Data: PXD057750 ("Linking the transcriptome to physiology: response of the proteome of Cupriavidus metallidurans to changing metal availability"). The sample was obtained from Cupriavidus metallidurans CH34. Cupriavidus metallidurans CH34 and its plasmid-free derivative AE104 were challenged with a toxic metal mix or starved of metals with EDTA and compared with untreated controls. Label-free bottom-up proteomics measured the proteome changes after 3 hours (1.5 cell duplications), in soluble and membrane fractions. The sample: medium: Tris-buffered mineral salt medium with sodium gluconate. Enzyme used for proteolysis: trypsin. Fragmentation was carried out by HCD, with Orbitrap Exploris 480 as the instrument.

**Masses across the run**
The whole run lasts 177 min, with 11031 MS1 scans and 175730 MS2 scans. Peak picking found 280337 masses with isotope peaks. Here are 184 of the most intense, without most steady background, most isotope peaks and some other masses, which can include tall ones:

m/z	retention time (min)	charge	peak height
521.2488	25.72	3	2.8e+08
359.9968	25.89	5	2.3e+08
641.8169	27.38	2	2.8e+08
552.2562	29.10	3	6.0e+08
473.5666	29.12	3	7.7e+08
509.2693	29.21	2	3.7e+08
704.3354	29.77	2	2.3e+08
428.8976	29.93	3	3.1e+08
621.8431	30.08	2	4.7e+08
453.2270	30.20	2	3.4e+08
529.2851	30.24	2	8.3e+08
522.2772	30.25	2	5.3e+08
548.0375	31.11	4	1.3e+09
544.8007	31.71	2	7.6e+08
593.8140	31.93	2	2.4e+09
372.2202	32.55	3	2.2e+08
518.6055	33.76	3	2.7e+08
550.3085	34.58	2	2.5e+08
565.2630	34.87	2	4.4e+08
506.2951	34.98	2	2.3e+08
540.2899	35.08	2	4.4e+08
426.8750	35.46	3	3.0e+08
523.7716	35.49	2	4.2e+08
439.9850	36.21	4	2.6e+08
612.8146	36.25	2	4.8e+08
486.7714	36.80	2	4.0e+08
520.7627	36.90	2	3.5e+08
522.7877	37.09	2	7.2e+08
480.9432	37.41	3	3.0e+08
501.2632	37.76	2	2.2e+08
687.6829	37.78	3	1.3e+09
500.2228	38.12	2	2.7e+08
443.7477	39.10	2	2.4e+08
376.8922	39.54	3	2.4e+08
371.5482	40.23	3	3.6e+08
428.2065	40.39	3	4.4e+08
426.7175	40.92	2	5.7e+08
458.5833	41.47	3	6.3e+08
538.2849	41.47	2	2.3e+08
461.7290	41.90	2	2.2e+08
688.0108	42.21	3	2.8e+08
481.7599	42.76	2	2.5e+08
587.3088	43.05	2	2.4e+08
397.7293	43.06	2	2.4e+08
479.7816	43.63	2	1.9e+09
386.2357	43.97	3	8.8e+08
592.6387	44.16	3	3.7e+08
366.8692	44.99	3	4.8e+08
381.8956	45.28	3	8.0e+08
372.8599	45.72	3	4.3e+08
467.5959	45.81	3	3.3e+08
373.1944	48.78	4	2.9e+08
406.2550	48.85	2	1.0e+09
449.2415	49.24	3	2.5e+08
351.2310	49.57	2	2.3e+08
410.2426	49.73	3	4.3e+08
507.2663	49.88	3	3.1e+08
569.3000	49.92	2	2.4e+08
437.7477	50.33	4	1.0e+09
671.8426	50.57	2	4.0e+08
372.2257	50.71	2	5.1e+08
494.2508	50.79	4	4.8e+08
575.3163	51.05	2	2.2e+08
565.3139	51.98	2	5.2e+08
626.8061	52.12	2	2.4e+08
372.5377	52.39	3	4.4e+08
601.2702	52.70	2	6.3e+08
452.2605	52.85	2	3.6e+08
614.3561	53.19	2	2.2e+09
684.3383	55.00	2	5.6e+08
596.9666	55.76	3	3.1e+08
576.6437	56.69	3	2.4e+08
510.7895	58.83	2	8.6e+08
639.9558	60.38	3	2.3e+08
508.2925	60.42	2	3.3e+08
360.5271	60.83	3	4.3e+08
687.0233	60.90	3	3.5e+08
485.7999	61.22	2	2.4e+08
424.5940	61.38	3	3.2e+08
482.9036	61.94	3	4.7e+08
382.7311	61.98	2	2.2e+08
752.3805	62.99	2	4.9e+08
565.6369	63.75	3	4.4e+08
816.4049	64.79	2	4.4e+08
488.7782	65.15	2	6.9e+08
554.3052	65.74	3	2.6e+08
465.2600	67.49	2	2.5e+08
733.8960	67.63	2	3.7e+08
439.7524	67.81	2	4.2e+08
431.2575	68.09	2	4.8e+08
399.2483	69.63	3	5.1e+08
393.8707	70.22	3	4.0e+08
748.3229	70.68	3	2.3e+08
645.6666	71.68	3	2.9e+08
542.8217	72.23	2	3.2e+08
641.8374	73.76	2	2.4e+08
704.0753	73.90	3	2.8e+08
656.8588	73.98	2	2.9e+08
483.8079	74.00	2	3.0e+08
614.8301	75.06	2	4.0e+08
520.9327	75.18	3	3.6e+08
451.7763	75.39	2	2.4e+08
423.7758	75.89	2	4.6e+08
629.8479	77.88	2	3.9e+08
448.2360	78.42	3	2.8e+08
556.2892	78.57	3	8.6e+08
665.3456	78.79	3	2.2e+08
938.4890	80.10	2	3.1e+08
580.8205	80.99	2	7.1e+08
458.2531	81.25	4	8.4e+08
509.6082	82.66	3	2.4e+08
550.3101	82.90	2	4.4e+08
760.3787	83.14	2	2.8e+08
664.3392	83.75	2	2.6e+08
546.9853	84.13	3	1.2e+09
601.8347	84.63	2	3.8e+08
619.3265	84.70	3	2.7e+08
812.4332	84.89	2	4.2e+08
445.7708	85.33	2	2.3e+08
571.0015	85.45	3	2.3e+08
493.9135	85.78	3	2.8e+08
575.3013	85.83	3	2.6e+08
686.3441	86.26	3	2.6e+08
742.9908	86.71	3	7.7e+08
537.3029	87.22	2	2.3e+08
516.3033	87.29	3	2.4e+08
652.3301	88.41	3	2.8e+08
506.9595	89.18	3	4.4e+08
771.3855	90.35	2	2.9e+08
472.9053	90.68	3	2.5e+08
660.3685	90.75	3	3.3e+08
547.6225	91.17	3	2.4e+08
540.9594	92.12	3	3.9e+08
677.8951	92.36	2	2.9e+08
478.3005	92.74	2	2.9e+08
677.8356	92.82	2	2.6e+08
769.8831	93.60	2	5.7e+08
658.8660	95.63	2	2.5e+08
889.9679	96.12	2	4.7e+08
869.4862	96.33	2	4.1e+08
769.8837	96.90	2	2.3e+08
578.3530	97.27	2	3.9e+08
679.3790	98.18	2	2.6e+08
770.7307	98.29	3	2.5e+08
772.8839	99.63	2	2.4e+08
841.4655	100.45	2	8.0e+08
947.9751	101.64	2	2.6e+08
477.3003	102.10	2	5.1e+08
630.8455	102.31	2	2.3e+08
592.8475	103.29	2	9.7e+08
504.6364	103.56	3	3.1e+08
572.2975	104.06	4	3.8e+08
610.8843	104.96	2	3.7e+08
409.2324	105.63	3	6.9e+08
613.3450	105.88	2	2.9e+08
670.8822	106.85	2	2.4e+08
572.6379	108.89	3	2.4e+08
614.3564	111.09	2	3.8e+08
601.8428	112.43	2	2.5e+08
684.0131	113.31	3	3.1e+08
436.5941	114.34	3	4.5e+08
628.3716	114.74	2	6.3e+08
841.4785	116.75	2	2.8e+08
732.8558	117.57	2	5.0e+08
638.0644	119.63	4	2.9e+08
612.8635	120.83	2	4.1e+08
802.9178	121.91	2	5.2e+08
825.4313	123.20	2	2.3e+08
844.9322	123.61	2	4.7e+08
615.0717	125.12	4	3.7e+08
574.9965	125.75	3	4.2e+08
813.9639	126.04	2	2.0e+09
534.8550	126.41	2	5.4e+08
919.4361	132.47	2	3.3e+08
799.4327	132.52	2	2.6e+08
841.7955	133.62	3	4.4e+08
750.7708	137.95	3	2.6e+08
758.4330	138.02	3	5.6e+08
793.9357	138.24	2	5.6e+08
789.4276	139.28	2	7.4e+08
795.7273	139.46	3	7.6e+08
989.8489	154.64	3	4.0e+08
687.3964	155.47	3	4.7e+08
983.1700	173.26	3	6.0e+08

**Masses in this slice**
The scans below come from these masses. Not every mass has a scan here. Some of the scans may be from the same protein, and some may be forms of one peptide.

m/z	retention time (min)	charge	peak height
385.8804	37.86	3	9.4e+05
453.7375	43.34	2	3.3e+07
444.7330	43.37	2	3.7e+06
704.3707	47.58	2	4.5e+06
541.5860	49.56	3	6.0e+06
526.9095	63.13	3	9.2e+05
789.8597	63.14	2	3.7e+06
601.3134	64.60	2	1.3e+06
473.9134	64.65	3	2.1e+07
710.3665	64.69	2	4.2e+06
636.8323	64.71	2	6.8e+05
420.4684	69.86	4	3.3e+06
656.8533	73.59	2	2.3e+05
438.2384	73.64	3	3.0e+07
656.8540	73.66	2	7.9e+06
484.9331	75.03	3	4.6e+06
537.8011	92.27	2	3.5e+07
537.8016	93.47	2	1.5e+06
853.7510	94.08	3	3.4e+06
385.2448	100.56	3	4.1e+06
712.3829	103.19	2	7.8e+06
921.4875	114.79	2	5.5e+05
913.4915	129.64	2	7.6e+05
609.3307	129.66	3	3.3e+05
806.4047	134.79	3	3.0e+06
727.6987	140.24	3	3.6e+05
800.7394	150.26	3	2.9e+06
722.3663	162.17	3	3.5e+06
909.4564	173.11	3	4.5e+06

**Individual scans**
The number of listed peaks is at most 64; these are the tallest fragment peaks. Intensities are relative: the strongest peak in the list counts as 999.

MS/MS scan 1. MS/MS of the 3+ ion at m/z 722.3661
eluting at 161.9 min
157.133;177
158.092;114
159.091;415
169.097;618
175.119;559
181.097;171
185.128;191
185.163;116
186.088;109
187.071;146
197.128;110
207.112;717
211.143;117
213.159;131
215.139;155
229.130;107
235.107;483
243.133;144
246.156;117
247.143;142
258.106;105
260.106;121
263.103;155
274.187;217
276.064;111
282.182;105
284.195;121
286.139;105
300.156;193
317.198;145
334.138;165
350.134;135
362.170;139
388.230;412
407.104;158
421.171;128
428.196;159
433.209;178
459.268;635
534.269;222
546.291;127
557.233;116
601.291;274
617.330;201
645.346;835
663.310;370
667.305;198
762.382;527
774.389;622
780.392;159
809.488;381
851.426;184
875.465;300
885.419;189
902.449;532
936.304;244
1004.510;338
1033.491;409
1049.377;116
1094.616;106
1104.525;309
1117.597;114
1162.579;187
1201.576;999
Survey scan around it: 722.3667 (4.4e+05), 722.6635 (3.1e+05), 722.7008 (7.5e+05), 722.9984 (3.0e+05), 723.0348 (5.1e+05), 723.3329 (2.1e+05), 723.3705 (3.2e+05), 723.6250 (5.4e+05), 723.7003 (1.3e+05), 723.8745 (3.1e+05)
Peak assignments:
y1	175.119
y2	246.156
y4	388.230
y5	459.268
y6	645.346
y7	774.389
y8	902.449
y9	1033.491
y10	1104.525
y11	1201.576
y11++	601.291
b2	235.107
b4	421.171
b6	667.305
b7	780.392
b8	851.426
y1-NH3	158.092
y2-NH3	229.130
y8-NH3	885.419
b7-H2O	762.382
a2	207.112
LA-CO internal	157.133
PA internal	169.097
LA internal	185.128
VL-CO internal	185.163
AD internal	187.071
LP internal	211.143
VL internal	213.159
FV internal	247.143
QE internal	258.106
MQ internal	260.106
DF internal	263.103
ALP internal	282.182
VLA internal	284.195
ADF internal	334.138
YAD internal	350.134
DFV internal	362.170
PAMQ internal	428.196
ADFV internal	433.209
imm(W)	159.091
ID: AYADFVLALPAMQEWAAAAR [secure, 99%]
Protein: Glutathione S-transferase (gst, Q1LS12)
Apparently also in the isolation window: C(cam)DMVDDAELLELVEMEVR/3 at m/z 722.66, with y2 274.187, b2 276.064, b3 407.104, y4 534.269, y5 663.310, y7 875.465, b8 936.304, y8 1004.510, y9 1117.597

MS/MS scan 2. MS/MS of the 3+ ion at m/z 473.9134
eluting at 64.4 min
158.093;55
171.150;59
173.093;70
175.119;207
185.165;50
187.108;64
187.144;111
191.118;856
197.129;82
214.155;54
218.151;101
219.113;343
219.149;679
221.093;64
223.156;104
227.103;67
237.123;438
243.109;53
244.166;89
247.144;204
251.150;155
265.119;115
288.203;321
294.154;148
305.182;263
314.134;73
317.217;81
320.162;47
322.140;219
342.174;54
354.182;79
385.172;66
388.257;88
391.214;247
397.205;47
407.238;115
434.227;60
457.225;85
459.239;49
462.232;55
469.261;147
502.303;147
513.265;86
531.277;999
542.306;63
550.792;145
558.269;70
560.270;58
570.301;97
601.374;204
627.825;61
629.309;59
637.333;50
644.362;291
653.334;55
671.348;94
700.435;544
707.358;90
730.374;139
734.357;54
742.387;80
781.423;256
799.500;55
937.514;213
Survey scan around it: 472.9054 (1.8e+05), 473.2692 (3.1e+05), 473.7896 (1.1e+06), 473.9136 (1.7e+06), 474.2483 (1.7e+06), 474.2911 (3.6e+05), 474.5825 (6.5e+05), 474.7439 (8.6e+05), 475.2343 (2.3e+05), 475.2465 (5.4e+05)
Peak assignments:
y2	218.151
y3	305.182
y4	434.227
y5	531.277
y6	644.362
y7	781.423
y7++	391.214
y9	937.514
y9++	469.261
y10++	550.792
b2	219.113
b3	320.162
y5-H2O	513.265
y12-H2O++	627.825
a2	191.118
AT internal	173.093
YG internal	221.093
HL-CO internal	223.156
PE internal	227.103
TY-CO internal	237.123
HL internal	251.150
TY internal	265.119
PES internal	314.134
TYG internal	322.140
PESA internal	385.172
GVHL internal	407.238
ID: FATYGVHLPESAK [secure, 99%]
Protein: Glutathione S-transferase (gst, Q1LS12)

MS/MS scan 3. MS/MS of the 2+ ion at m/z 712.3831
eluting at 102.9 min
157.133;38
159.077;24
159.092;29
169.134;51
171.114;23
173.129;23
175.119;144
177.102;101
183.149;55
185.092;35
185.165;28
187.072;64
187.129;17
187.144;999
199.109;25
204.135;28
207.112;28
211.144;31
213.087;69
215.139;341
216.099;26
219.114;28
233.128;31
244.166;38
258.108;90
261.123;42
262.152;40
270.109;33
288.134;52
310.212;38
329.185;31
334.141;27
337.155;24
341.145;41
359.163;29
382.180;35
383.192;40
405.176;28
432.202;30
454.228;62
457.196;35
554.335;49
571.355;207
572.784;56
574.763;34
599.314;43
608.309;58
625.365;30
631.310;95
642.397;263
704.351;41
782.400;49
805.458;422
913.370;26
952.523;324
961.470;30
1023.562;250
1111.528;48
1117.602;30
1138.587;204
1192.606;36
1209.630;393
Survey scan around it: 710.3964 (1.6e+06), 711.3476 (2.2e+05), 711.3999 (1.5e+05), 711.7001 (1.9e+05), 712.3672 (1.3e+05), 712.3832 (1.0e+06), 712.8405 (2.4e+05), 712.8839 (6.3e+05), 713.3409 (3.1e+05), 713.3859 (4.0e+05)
Peak assignments:
y1	175.119
y2	262.152
y5	571.355
y6	642.397
y7	805.458
y8	952.523
y9	1023.562
y10	1138.587
y11	1209.630
b2	215.139
y5-NH3	554.335
y6-NH3	625.365
y11-NH3	1192.606
b4-H2O	383.192
b5-H2O	454.228
a2	187.144
AD-CO internal	159.077
PI-CO internal	183.149
AD internal	187.072
PI internal	211.144
AF internal	219.114
ADA internal	258.108
PIV internal	310.212
DAF internal	334.141
ADAF internal	405.176
ID: TIADAFYAPIVSR [secure, 99%]
Protein: Glutathione S-transferase (gst, Q1LS12)

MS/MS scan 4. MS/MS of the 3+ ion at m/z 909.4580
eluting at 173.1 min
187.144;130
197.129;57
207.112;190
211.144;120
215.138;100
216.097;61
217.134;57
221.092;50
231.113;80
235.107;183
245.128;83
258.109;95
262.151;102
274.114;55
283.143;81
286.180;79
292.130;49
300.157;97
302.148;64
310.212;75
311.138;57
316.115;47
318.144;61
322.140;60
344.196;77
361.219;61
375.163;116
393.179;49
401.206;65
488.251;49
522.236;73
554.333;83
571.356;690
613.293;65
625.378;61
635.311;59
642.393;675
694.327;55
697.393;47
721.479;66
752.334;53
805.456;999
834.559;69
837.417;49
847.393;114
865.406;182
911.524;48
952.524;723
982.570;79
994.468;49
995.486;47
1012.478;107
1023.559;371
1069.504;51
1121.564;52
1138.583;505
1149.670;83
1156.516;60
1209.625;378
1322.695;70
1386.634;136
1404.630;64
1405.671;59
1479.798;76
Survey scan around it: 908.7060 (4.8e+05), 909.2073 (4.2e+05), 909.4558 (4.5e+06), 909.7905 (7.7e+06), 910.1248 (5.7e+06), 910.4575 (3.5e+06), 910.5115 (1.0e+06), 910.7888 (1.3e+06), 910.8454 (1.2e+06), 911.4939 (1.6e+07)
Against scan 3, this peptide measures about 1302.60 Da heavier. Shared peaks include that scan's y2, y5, y6, y7, y8, y9, y10 and y11.
Peak assignments:
y2	262.151
y3	361.219
y5	571.356
y5++	286.180
y6	642.393
y7	805.456
y8	952.524
y9	1023.559
y10	1138.583
y11	1209.625
y12	1322.695
b2	235.107
b3	322.140
b7	752.334
b8	865.406
b9	1012.478
b10	1069.504
b11	1156.516
b13	1404.630
y2-NH3	245.128
y3-NH3	344.196
y5-NH3	554.333
y10-NH3	1121.564
b8-H2O	847.393
b9-H2O	994.468
b13-H2O	1386.634
a2	207.112
a8	837.417
TI-CO internal	187.144
TI-H2O internal	197.129
PI internal	211.144
TI internal	215.138
ADA internal	258.109
FY-CO internal	283.143
FGS internal	292.130
IAD internal	300.157
GPF internal	302.148
PIV internal	310.212
FY internal	311.138
GSFT internal	393.179
TIAD internal	401.206
ID: YASEGPFLFGSFTIADAFYAPIVSR [secure, 99%]
Protein: Glutathione S-transferase (gst, Q1LS12)

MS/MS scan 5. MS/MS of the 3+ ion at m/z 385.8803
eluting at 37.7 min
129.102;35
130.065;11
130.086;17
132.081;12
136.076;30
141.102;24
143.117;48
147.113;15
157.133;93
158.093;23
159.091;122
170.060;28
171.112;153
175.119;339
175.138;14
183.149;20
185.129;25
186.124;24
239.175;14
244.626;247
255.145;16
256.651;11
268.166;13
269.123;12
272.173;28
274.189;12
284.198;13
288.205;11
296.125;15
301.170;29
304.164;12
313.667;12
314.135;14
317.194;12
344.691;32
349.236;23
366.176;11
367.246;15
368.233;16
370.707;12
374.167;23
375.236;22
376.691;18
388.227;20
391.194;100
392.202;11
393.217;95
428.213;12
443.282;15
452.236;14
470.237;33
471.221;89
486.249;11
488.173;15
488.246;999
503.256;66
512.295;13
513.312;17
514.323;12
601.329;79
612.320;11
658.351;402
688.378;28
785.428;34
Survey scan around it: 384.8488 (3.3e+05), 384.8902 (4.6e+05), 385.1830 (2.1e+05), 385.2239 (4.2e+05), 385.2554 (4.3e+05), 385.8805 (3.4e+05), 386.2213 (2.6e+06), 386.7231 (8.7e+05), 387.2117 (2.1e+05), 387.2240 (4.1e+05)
Peak assignments:
y1	175.119
y3	317.194
y4	388.227
y5	503.256
y6	688.378
y6++	344.691
y7	785.428
y7++	393.217
b2	185.129
y1-NH3	158.093
a2	157.133
imm(W)	159.091
ID: ALWPK(cam)DAAAR [favoured, 75%]
Protein: Glutathione S-transferase (gst, Q1LS12), if the peptide is right

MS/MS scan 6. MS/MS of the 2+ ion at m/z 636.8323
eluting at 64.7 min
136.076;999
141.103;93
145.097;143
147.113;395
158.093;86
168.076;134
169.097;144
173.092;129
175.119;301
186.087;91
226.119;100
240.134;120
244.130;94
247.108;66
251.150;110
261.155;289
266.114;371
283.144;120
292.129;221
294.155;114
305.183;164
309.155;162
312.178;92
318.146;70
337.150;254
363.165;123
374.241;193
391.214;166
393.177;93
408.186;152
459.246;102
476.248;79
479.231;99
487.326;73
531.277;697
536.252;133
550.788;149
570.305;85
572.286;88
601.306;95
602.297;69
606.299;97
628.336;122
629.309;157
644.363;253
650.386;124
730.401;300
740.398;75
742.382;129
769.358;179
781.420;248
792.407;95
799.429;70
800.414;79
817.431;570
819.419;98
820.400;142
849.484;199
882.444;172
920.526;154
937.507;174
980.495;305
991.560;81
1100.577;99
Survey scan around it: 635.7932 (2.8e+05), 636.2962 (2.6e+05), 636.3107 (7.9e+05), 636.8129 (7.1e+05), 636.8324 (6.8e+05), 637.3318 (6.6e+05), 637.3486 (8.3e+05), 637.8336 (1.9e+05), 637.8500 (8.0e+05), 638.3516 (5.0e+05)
Against scan 2, this peptide measures about 147.07 Da lighter. Recurring here: scan 2's y3, y5, y6, y7, y7++, y9 and y10++. Moved by the same mass: that scan's b3 to 173.092 (b2 here).
Peak assignments:
y1	147.113
y3	305.183
y5	531.277
y6	644.363
y7	781.420
y7++	391.214
y9	937.507
y10	1100.577
y10++	550.788
y11++	601.306
b2	173.092
b4	393.177
b6	629.309
b7	742.382
b3-H2O	318.146
a2	145.097
GVH internal	294.155
imm(Y)	136.076
ID: ATYGVHLPESAK [secure, 99%]
Protein: Glutathione S-transferase (gst, Q1LS12)

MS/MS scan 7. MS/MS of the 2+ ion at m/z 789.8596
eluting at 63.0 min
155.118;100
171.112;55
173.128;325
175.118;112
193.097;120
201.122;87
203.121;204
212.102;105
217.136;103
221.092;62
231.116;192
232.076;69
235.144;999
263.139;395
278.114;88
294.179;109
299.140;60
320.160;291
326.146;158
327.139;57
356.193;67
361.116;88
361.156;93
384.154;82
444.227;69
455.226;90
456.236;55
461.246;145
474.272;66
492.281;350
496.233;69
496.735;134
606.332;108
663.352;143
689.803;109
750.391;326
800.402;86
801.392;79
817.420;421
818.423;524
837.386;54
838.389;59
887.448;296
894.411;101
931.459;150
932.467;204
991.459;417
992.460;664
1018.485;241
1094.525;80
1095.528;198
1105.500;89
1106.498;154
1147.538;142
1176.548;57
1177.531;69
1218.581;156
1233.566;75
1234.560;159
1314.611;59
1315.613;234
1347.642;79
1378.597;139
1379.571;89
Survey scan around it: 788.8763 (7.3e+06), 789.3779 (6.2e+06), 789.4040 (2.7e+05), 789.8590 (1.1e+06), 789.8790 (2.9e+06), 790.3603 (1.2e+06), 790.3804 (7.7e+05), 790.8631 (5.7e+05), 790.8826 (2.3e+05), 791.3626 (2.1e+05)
Peak assignments:
y1	175.118
y5	606.332
y6	663.352
y7	750.391
y8	887.448
y8++	444.227
y9	1018.485
y10	1147.538
y11	1218.581
y12	1378.597
y12++	689.803
b2	201.122
b3	361.156
a2	173.128
C(cam)AE internal	361.116
ID: SIC(cam)AEMHSGFGNLR [secure, 99%]
Protein: Glutathione S-transferase (gst, Q1LS12)
Apparently also in the isolation window: YVGYYNPNNPTFK/2 at m/z 788.87, with b2 263.139, y2 294.179, b3 320.160, y4 492.281, y7 817.420, y8 931.459, y9 1094.525, y11 1314.611

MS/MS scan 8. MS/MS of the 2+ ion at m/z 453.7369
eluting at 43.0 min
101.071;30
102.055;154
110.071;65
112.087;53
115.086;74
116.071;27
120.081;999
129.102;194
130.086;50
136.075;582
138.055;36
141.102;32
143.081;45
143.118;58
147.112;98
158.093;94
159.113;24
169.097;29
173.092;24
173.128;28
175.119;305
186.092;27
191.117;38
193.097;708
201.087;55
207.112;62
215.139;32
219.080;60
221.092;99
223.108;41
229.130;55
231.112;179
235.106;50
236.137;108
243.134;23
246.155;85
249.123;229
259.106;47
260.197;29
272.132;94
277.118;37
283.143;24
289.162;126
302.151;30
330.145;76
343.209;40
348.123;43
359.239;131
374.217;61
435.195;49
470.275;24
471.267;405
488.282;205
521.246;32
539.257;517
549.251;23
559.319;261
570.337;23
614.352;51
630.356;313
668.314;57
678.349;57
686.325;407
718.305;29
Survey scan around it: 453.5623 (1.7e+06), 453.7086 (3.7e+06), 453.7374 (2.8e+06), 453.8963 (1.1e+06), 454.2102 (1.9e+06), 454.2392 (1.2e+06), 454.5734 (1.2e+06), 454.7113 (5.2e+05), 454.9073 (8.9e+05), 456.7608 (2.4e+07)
Peak assignments:
y1	175.119
y2	246.155
y3	359.239
y4	488.282
y5	559.319
y6	630.356
b2	277.118
y1-NH3	158.093
y2-NH3	229.130
y4-H2O	470.275
b2-H2O	259.106
b3-H2O	330.145
a1	102.055
a2	249.123
imm(R-NH3)	112.087
imm(F)	120.081
ID: EFAAEIAR [secure, 99%]
Protein: Glutathione S-transferase (gst, Q1LS12)

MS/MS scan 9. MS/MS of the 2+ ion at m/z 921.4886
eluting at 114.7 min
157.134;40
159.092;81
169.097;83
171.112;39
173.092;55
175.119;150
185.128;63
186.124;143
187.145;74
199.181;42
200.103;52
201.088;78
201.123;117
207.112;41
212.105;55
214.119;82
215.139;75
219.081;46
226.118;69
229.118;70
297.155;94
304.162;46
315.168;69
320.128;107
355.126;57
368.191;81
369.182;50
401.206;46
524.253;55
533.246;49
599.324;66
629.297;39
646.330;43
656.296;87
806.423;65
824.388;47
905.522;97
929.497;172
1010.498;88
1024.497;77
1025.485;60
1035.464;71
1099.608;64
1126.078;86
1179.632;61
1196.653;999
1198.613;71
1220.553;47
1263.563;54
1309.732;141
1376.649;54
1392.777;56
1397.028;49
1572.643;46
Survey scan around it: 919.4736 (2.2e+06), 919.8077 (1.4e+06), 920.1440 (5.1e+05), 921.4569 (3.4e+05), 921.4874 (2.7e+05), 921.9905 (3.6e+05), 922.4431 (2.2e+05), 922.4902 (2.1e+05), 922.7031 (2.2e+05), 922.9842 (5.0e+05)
Peak assignments:
y1	175.119
y8	929.497
y10	1099.608
y11	1196.653
y12	1309.732
b2	214.119
b3	315.168
b5	533.246
b6	646.330
y11-NH3	1179.632
y13-CH4SO	1392.777
y15-NH3++	806.423
b3-H2O	297.155
b4-H2O	368.191
b4-NH3	369.182
b6-NH3	629.297
a2	186.124
GL internal	171.112
TA internal	173.092
VT internal	201.123
AM(ox) internal	219.081
TAM(ox) internal	320.128
imm(W)	159.092
ID: NVTAM(ox)LPGLGWNVAVQR [probable, 90%]
Protein: Glutathione S-transferase (gst, Q1LS12)

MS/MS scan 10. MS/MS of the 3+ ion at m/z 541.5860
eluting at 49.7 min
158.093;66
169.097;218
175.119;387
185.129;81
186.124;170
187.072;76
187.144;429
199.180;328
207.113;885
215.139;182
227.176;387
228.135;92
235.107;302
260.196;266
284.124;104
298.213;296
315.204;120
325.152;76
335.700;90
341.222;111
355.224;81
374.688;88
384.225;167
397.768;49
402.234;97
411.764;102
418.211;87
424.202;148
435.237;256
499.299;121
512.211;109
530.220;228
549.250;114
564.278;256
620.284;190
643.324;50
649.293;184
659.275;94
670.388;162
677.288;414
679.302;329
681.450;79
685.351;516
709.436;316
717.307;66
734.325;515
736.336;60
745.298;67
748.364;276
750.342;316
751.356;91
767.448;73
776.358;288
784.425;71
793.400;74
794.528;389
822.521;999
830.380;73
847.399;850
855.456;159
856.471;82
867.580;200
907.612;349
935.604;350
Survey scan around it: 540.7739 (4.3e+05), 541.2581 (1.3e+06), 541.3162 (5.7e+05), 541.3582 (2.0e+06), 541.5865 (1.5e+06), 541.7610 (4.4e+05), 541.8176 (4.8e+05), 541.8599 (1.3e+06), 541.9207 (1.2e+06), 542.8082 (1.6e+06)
Peak assignments:
y1	175.119
y3	435.237
y4	564.278
y5	679.302
y6	750.342
y7	847.399
y7++	424.202
b4	530.220
b5	677.288
b6	776.358
y1-NH3	158.093
y3-NH3	418.211
b4-H2O	512.211
b5-H2O	659.275
a5	649.293
a6	748.364
PAD internal	284.124
ID: EERDFVPADEPYR [secure, 99%]
Protein: Glutathione S-transferase (gst, Q1LS12)

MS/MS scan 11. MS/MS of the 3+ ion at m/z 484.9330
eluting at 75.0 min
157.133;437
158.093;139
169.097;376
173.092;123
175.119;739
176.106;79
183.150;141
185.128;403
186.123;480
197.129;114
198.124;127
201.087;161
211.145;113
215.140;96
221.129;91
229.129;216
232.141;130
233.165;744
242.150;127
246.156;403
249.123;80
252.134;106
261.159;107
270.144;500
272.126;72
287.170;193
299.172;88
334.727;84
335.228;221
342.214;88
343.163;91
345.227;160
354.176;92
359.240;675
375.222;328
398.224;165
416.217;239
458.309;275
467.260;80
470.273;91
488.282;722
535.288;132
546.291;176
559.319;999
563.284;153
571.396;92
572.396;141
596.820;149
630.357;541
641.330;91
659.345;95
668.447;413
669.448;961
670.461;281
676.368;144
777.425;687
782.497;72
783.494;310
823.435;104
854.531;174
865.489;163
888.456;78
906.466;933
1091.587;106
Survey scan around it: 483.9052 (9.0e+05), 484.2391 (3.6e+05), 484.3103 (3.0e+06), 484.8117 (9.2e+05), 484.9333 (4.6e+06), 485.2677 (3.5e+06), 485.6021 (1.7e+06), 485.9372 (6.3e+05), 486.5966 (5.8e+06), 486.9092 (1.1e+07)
Relative to scan 8, the neutral mass is about 546.32 Da heavier. The peaks in common include that scan's y1, y2, y3, y4, y5 and y6. Shifted by that mass: scan 8's b2 to 823.435 (b6 here).
Peak assignments:
y1	175.119
y2	246.156
y3	359.240
y4	488.282
y5	559.319
y6	630.357
y7	777.425
y8	906.466
y9	1091.587
y9++	546.291
y10++	596.820
b2	261.159
b5	676.368
b6	823.435
y1-NH3	158.093
y2-NH3	229.129
y3-NH3	342.214
y4-H2O	470.273
y8-H2O	888.456
b5-NH3	659.345
a2	233.165
IA-CO internal	157.133
AE-CO internal	173.092
IA internal	185.128
AE internal	201.087
FT-CO internal	221.129
FT internal	249.123
AAE internal	272.126
TK(cam) internal	287.170
FTK(cam)E internal	563.284
ID: LFTK(cam)EFAAEIAR [probable, 90%]
Protein: Glutathione S-transferase (gst, Q1LS12)

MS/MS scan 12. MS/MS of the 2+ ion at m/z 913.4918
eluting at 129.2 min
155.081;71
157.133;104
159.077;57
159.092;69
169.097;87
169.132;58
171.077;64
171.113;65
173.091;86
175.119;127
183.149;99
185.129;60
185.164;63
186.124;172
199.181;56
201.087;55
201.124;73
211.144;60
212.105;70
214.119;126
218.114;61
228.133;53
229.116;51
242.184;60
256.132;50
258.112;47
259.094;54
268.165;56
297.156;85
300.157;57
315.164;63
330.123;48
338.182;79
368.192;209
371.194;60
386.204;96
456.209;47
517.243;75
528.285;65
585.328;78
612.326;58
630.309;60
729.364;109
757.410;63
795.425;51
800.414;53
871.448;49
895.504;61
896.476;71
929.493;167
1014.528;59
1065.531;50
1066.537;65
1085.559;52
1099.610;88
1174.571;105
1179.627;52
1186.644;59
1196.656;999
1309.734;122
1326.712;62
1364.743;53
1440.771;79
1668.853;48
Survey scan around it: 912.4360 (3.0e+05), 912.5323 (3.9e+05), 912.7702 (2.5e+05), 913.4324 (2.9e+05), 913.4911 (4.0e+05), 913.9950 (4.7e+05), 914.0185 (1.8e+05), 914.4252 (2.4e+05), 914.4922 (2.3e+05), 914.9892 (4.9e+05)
Relative to scan 9, the neutral mass is about 15.99 Da lighter. The peaks in common include that scan's b2, b3, y1, y8, y10, y11 and y12. Moved by the same mass: scan 9's b5 to 517.243.
Peak assignments:
y1	175.119
y8	929.493
y10	1099.610
y11	1196.656
y12	1309.734
y13	1440.771
b2	214.119
b3	315.164
b4	386.204
b5	517.243
y11-NH3	1179.627
b3-H2O	297.156
b4-H2O	368.192
b6-H2O	612.326
a2	186.124
PG internal	155.081
GL internal	171.113
TA internal	173.091
LP-CO internal	183.149
VT internal	201.124
LP internal	211.144
VQ internal	228.133
LPG internal	268.165
imm(W)	159.092
ID: NVTAMLPGLGWNVAVQR [secure, 99%]
Protein: Glutathione S-transferase (gst, Q1LS12)

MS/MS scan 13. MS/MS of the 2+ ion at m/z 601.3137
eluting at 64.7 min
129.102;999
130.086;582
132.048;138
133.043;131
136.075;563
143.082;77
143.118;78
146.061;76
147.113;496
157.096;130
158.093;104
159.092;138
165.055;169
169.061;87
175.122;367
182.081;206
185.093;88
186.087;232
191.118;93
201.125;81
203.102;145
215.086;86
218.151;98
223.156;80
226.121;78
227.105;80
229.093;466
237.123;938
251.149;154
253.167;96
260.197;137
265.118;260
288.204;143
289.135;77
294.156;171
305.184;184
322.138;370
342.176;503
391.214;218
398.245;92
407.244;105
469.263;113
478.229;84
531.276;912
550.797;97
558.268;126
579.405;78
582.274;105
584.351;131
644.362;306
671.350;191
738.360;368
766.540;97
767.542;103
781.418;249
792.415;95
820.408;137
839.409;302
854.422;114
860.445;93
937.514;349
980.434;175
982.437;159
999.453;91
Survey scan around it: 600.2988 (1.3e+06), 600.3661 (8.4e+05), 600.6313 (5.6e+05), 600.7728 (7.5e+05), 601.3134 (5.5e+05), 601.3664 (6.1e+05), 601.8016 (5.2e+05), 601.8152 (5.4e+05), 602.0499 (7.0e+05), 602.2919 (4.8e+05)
Compared with scan 6, this peptide measures about 71.04 Da lighter. The peaks in common include that scan's y1, y3, y5, y6, y7, y7++, y9 and y10++. Moved by the same mass: that scan's b4 to 322.138 (b3 here), b6 to 558.268 (b5 here), b7 to 671.350 (b6 here).
Peak assignments:
y1	147.113
y2	218.151
y3	305.184
y5	531.276
y6	644.362
y7	781.418
y7++	391.214
y9	937.514
y9++	469.263
y10++	550.797
b2	265.118
b3	322.138
b5	558.268
b6	671.350
y1-H2O	129.102
y1-NH3	130.086
y2-NH3	201.125
a2	237.123
GV internal	157.096
HL-CO internal	223.156
PE internal	227.105
HL internal	251.149
GVH internal	294.156
GVHL internal	407.244
imm(Y)	136.075
ID: TYGVHLPESAK [secure, 99%]
Protein: Glutathione S-transferase (gst, Q1LS12)

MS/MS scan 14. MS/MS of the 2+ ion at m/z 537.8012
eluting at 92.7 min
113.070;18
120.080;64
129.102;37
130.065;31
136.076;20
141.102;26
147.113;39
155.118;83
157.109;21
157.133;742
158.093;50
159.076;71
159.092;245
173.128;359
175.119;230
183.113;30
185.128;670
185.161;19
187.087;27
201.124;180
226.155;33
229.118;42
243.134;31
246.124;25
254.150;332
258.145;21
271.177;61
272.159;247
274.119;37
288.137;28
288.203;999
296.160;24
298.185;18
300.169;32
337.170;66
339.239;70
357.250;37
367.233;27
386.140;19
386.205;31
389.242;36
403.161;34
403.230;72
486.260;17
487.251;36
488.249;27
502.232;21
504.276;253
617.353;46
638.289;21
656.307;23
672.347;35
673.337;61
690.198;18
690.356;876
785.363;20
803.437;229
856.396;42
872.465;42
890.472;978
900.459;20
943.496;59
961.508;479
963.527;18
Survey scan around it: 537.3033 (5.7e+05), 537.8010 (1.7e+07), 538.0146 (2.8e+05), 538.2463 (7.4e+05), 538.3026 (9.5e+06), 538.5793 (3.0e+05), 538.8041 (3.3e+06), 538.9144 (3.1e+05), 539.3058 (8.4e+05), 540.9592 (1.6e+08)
Peak assignments:
y1	175.119
y2	288.203
y3	403.230
y4	504.276
y5	690.356
y6	803.437
y7	890.472
y8	961.508
b2	185.128
b3	272.159
y1-H2O	157.109
y1-NH3	158.093
y2-NH3	271.177
y3-NH3	386.205
y4-NH3	487.251
y5-H2O	672.347
y5-NH3++	337.170
y7-H2O	872.465
y8-H2O	943.496
b3-H2O	254.150
b4-H2O	367.233
a2	157.133
AS internal	159.076
SI-CO internal	173.128
SI-H2O internal	183.113
SI internal	201.124
DL internal	229.118
IW internal	300.169
WTD internal	403.161
SIWT internal	488.249
imm(W)	159.092
ID: IASIWTDLR [secure, 99%]
Protein: Glutathione S-transferase (gst, Q1LS12)

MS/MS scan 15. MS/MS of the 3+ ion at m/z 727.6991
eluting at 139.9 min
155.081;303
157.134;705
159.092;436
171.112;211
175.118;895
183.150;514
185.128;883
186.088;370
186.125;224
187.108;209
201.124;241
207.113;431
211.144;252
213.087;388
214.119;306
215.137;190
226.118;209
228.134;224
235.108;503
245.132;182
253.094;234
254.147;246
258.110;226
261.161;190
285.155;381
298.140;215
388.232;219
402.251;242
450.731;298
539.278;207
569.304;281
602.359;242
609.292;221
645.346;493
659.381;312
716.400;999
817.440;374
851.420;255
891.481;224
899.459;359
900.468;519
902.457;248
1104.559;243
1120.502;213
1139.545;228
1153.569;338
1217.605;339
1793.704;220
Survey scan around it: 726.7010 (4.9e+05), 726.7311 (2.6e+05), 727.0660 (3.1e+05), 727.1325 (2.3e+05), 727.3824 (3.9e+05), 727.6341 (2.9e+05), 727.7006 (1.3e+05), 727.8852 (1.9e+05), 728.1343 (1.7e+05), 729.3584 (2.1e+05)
Relative to scan 1, the neutral mass is about 16.00 Da heavier. Recurring here: that scan's b2, b8, y1, y4, y6 and y8. Shifted by that mass, divided by the ion's charge: that scan's y10 to 1120.502, y11++ to 609.292.
Peak assignments:
y1	175.118
y4	388.232
y6	645.346
y8	902.457
y10	1120.502
y11++	609.292
b2	235.108
b8	851.420
y11-CH4SO	1153.569
a2	207.113
AAA internal	214.119
AAAA internal	285.155
imm(W)	159.092
ID: AYADFVLALPAM(ox)QEWAAAAR [probable, 90%]
Protein: Glutathione S-transferase (gst, Q1LS12)

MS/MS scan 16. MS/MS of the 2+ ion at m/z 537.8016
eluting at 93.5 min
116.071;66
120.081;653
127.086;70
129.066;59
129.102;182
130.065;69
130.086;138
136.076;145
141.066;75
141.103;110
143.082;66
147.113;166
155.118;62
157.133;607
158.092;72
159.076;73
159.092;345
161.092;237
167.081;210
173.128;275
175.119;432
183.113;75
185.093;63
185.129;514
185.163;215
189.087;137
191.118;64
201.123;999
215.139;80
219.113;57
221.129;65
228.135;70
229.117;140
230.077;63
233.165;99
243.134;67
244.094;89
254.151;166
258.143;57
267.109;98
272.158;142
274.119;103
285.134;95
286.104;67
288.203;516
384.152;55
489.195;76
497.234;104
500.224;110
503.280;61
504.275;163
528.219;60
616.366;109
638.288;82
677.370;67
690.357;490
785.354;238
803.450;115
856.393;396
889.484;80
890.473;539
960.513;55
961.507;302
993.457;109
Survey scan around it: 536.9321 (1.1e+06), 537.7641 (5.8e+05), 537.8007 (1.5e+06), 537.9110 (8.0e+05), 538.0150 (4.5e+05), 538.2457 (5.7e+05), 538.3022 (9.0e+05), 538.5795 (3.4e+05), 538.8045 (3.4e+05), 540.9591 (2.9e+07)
Same precursor as scan 14. The peaks in common include scan 14's b2, b3, y1, y2, y4, y5, y7 and y8.
Peak assignments:
y1	175.119
y2	288.203
y4	504.275
y5	690.357
y7	890.473
y8	961.507
b2	185.129
b3	272.158
y1-NH3	158.092
b3-H2O	254.151
a2	157.133
imm(W)	159.092
ID: IASIWTDLR [secure, 99%]
Protein: Glutathione S-transferase (gst, Q1LS12)
Apparently also in the isolation window: DLAGDFHAFYNADR/3 at m/z 537.91, with b2 229.117, y5 638.288, y6 785.354, y7 856.393, y8 993.457

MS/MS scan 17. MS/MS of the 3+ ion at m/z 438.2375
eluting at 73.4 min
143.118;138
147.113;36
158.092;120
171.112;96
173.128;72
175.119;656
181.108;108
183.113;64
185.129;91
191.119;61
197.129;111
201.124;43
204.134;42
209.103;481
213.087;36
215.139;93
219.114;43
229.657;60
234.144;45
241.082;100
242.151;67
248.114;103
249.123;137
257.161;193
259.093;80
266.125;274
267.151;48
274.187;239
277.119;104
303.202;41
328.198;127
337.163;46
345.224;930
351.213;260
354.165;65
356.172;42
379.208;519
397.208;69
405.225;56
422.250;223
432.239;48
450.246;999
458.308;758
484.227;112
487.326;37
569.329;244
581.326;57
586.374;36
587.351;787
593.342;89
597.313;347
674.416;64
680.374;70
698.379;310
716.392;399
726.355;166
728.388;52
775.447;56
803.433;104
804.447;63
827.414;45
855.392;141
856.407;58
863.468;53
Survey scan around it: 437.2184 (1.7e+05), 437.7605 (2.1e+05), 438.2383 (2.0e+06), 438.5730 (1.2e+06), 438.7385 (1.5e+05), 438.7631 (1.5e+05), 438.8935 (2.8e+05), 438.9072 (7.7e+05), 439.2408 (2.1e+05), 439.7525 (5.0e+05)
Peak assignments:
y1	175.119
y2	274.187
y3	345.224
y4	458.308
y4++	229.657
y5	587.351
y6	716.392
y7	863.468
y7++	432.239
b2	209.103
b3	266.125
b4	379.208
b5	450.246
b6	597.313
b7	726.355
b8	855.392
y1-NH3	158.092
y2-NH3	257.161
y3-NH3	328.198
y6-H2O	698.379
b3-H2O	248.114
a2	181.108
a4	351.213
a5	422.250
GI-CO internal	143.118
GI internal	171.112
IA internal	185.129
AF-CO internal	191.119
AF internal	219.114
EE-H2O internal	241.082
AGI internal	242.151
FE-CO internal	249.123
EE internal	259.093
FE internal	277.119
ID: HAGIAFEEIAVR [secure, 99%]
Protein: Glutathione S-transferase (gst, Q1LS12)

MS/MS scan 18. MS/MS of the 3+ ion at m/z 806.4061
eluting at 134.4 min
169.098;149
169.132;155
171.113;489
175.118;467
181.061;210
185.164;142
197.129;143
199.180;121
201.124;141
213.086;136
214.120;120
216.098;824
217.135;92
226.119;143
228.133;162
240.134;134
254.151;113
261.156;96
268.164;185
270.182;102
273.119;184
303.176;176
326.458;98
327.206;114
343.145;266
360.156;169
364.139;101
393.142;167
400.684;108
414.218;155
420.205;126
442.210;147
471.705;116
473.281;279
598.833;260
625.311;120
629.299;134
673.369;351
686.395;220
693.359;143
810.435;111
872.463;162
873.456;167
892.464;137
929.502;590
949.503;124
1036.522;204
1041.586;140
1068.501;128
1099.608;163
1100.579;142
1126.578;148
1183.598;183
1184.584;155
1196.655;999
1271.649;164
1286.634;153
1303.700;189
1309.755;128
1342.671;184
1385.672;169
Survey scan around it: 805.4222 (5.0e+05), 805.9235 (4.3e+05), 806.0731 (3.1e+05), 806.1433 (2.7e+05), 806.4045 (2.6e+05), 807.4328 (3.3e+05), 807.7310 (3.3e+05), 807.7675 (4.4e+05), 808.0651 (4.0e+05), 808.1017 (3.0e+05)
Peak assignments:
y1	175.118
y2	303.176
y4	473.281
y6	686.395
y7	872.463
y8	929.502
y10	1099.608
y11	1196.655
y11++	598.833
y12	1309.755
b2	216.098
GLG internal	228.133
LPG internal	268.164
VAV internal	270.182
PMN internal	343.145
PMNV internal	442.210
PGLGWN internal	625.311
ID: SQMPMNVTAM(ox)LPGLGWNVAVQR with an M+1 precursor [uncertain, 40%] or SQMPM(ox)NVTAMLPGLGWNVAVQR with an M+1 precursor [outside chance, 30%] or SQM(ox)PMNVTAMLPGLGWNVAVQR with an M+1 precursor [outside chance, 15%]
The fragments leave the site open.
Protein: Glutathione S-transferase (gst, Q1LS12)

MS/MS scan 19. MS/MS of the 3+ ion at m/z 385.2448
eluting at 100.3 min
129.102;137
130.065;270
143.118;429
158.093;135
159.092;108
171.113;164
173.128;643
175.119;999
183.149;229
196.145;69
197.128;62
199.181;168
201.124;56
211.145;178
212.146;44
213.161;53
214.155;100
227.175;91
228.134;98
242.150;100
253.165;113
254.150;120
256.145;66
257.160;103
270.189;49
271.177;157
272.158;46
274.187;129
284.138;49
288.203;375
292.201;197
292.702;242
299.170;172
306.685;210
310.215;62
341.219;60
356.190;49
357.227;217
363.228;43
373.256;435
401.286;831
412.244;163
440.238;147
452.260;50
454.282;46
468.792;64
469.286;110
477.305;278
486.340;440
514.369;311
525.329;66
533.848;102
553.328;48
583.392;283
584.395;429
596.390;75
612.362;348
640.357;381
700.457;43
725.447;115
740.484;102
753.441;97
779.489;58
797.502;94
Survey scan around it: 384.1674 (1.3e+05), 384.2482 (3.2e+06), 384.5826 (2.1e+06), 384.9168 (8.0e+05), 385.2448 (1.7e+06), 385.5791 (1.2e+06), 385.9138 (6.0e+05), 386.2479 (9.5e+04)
Peak assignments:
y1	175.119
y2	288.203
y3	401.286
y4	514.369
y5	700.457
y6	797.502
y7++	477.305
y8++	533.848
b2	201.124
b3	357.227
b4	454.282
b5	640.357
b6	753.441
y1-NH3	158.093
y2-NH3	271.177
y7-NH3++	468.792
y8-NH3++	525.329
a2	173.128
a5	612.362
a6	725.447
LL-CO internal	199.181
LL internal	227.175
PW-CO internal	256.145
PW internal	284.138
RPW internal	440.238
LRPW internal	553.328
imm(W)	159.092
ID: SLRPWLLLR [secure, 99%]
Protein: Glutathione S-transferase (gst, Q1LS12)

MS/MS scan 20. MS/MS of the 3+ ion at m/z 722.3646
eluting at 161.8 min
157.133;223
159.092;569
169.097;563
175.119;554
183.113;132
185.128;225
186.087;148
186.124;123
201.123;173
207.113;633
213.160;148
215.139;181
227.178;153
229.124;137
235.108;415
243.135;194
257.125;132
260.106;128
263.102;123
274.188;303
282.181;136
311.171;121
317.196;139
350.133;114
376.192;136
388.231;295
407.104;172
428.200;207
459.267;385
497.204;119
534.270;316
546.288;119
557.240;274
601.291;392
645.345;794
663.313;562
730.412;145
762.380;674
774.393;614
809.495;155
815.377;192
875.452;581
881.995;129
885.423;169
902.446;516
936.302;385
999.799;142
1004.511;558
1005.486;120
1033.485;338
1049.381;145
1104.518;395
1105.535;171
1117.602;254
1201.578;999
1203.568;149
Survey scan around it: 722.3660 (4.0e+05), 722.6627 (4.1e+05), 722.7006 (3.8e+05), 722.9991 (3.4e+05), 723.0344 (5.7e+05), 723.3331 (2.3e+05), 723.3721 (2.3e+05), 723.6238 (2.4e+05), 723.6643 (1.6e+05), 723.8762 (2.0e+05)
The same precursor as scan 1 and at about the same time. The peaks in common include that scan's y5, y6, y7, y8, y9, y10, y11 and y11++.
Peak assignments:
y1	175.119
y3	317.196
y4	388.231
y5	459.267
y6	645.345
y7	774.393
y8	902.446
y9	1033.485
y10	1104.518
y11	1201.578
y11++	601.291
b2	235.108
y8-NH3	885.423
b7-H2O	762.380
a2	207.113
LA-CO internal	157.133
PA internal	169.097
LA internal	185.128
VL internal	213.160
MQ internal	260.106
DF internal	263.102
ALP internal	282.181
YAD internal	350.133
YADF internal	497.204
PAMQE internal	557.240
imm(W)	159.092
ID: AYADFVLALPAMQEWAAAAR [secure, 99%]
Protein: Glutathione S-transferase (gst, Q1LS12)
Apparently also in the isolation window: C(cam)DMVDDAELLELVEMEVR/3 at m/z 722.66, with y2 274.188, b3 407.104, y4 534.270, y5 663.313, b8 936.302, y8 1004.511

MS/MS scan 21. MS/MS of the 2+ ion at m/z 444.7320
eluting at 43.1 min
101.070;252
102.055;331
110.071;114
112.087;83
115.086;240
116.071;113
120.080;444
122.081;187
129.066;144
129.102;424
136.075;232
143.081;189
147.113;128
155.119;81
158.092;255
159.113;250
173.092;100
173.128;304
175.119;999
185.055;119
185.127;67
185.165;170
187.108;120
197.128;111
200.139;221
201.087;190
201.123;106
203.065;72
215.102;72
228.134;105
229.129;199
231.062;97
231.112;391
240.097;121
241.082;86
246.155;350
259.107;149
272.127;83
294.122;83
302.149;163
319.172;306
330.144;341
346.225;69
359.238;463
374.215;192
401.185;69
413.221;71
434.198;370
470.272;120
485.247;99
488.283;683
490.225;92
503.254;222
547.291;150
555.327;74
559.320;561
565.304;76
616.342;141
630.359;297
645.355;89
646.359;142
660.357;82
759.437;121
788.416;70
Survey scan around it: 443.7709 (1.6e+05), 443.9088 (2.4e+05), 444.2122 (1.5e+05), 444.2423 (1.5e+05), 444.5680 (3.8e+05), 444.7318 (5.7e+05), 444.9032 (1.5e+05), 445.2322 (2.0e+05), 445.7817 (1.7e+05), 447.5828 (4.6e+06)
Relative to scan 8, the neutral mass is about 18.01 Da lighter. Shared peaks include that scan's y1, y2, y3, y4, y5 and y6. Shifted by that mass: that scan's b2 to 259.107.
Peak assignments:
y1	175.119
y2	246.155
y3	359.238
y4	488.283
y5	559.320
y6	630.359
b2	259.107
b3	330.144
b4	401.185
y1-NH3	158.092
y2-NH3	229.129
y4-H2O	470.272
a2	231.112
a3	302.149
AA-CO internal	115.086
AA internal	143.081
AE-CO internal	173.092
IA internal	185.127
AE internal	201.087
imm(E)	102.055
imm(R-NH3)	112.087
imm(F)	120.080
ID: (pyro)-EFAAEIAR [favoured, 75%]
Protein: Glutathione S-transferase (gst, Q1LS12), if the peptide is right

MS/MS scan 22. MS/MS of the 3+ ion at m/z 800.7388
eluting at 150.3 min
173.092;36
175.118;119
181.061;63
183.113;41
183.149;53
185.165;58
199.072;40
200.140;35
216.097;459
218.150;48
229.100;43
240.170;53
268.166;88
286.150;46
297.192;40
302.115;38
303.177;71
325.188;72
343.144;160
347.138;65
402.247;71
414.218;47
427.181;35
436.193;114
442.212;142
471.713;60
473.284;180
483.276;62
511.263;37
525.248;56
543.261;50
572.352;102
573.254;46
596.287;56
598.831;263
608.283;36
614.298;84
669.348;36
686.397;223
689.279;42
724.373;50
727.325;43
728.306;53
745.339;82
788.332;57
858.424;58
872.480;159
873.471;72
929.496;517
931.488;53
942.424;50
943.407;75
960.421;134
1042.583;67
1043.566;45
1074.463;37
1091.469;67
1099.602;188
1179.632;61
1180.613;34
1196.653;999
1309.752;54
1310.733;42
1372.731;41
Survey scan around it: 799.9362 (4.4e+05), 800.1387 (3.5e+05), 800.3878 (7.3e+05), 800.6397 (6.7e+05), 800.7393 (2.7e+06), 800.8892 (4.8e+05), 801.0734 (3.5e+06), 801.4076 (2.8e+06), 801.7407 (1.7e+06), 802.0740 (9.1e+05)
Compared with scan 12, this peptide measures about 574.23 Da heavier. Recurring here: scan 12's y1, y8, y10, y11 and y12. Shifted by that mass: scan 12's b2 to 788.332 (b7 here), b4 to 960.421 (b9 here), b5 to 1091.469 (b10 here).
Peak assignments:
y1	175.118
y2	303.177
y3	402.247
y4	473.284
y5	572.352
y6	686.397
y7	872.480
y8	929.496
y9	1042.583
y10	1099.602
y11	1196.653
y11++	598.831
y12	1309.752
b2	216.097
b3	347.138
b6	689.279
b7	788.332
b9	960.421
b10	1091.469
y2-NH3	286.150
y11-NH3	1179.632
b2-NH3	199.072
b9-H2O	942.424
b9-NH3	943.407
TA internal	173.092
MP internal	229.100
LPG internal	268.166
PGLG internal	325.188
PMN internal	343.144
PMNV internal	442.212
PGLGW internal	511.263
PMNVT internal	543.261
PMNVTA internal	614.298
ID: SQMPMNVTAMLPGLGWNVAVQR [secure, 99%]
Protein: Glutathione S-transferase (gst, Q1LS12)

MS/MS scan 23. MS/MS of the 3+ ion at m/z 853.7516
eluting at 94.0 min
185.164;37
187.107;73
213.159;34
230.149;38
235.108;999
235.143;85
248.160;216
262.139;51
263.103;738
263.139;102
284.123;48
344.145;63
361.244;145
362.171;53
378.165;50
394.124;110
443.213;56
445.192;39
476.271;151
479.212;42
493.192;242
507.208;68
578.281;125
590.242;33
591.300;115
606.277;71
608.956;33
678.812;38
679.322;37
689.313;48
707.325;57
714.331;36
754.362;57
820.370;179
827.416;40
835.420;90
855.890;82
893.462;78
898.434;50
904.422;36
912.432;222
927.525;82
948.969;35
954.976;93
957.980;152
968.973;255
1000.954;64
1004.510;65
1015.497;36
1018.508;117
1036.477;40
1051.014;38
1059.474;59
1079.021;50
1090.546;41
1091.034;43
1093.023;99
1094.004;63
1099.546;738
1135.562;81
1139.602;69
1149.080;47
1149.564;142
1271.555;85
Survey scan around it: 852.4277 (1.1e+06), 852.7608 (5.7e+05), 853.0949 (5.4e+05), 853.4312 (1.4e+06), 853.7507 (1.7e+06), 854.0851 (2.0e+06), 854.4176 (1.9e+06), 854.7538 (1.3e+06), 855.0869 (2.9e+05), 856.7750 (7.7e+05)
Peak assignments:
y3	262.139
y9	927.525
y11	1139.602
y16++	893.462
y17++	957.980
y18++	1015.497
y19++	1051.014
y20++	1099.546
y21++	1149.080
b2	263.103
b3	362.171
b17++	1000.954
b18++	1036.477
b19++	1093.023
b20++	1149.564
y17-H2O++	948.969
y20-H2O++	1090.546
y20-NH3++	1091.034
a2	235.108
IV-CO internal	185.164
VS internal	187.107
IV internal	213.159
PAD internal	284.123
ID: DFVPADEPYRTEPDRPDAIIVSG [secure, 99%]
Protein: Glutathione S-transferase (gst, Q1LS12)

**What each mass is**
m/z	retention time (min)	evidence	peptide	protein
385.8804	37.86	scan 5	ALWPK(cam)DAAAR (uncertain)	gst, if the peptide is right
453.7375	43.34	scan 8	EFAAEIAR	gst
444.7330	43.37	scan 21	(pyro)-EFAAEIAR (uncertain)	gst, if the peptide is right
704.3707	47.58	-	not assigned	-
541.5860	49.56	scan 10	EERDFVPADEPYR	gst
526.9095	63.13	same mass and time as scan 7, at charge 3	SIC(cam)AEMHSGFGNLR	gst
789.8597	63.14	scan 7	SIC(cam)AEMHSGFGNLR	gst
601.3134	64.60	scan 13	TYGVHLPESAK	gst
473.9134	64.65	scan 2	FATYGVHLPESAK	gst
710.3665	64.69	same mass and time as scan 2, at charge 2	FATYGVHLPESAK	gst
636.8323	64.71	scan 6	ATYGVHLPESAK	gst
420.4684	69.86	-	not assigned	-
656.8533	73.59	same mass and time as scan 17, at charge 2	HAGIAFEEIAVR	gst
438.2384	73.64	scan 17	HAGIAFEEIAVR	gst
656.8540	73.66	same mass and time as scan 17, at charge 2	HAGIAFEEIAVR	gst
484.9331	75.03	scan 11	LFTK(cam)EFAAEIAR	gst
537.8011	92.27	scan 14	IASIWTDLR	gst
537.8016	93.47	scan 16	IASIWTDLR	gst
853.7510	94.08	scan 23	DFVPADEPYRTEPDRPDAIIVSG	gst
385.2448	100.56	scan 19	SLRPWLLLR	gst
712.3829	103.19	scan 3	TIADAFYAPIVSR	gst
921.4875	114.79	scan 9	NVTAM(ox)LPGLGWNVAVQR	gst
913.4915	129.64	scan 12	NVTAMLPGLGWNVAVQR	gst
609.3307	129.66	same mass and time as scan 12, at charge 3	NVTAMLPGLGWNVAVQR	gst
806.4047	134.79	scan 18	SQMPMNVTAM(ox)LPGLGWNVAVQR with an M+1 precursor (site uncertain)	gst
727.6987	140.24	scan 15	AYADFVLALPAM(ox)QEWAAAAR	gst
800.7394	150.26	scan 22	SQMPMNVTAMLPGLGWNVAVQR	gst
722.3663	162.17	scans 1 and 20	AYADFVLALPAMQEWAAAAR	gst
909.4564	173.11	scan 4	YASEGPFLFGSFTIADAFYAPIVSR	gst

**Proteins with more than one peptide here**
- Scans 1, 2, 3, 4, 6, 7, 8, 9, 10, 11, 12, 13, 14, 15, 16, 17, 18, 19, 20, 22 and 23: 16 peptides of Glutathione S-transferase (gst, Q1LS12). These scans cover residues 14-46, 95-130, 135-143 and 146-229 of its 229 residues. Scans 5 and 21 may belong here too.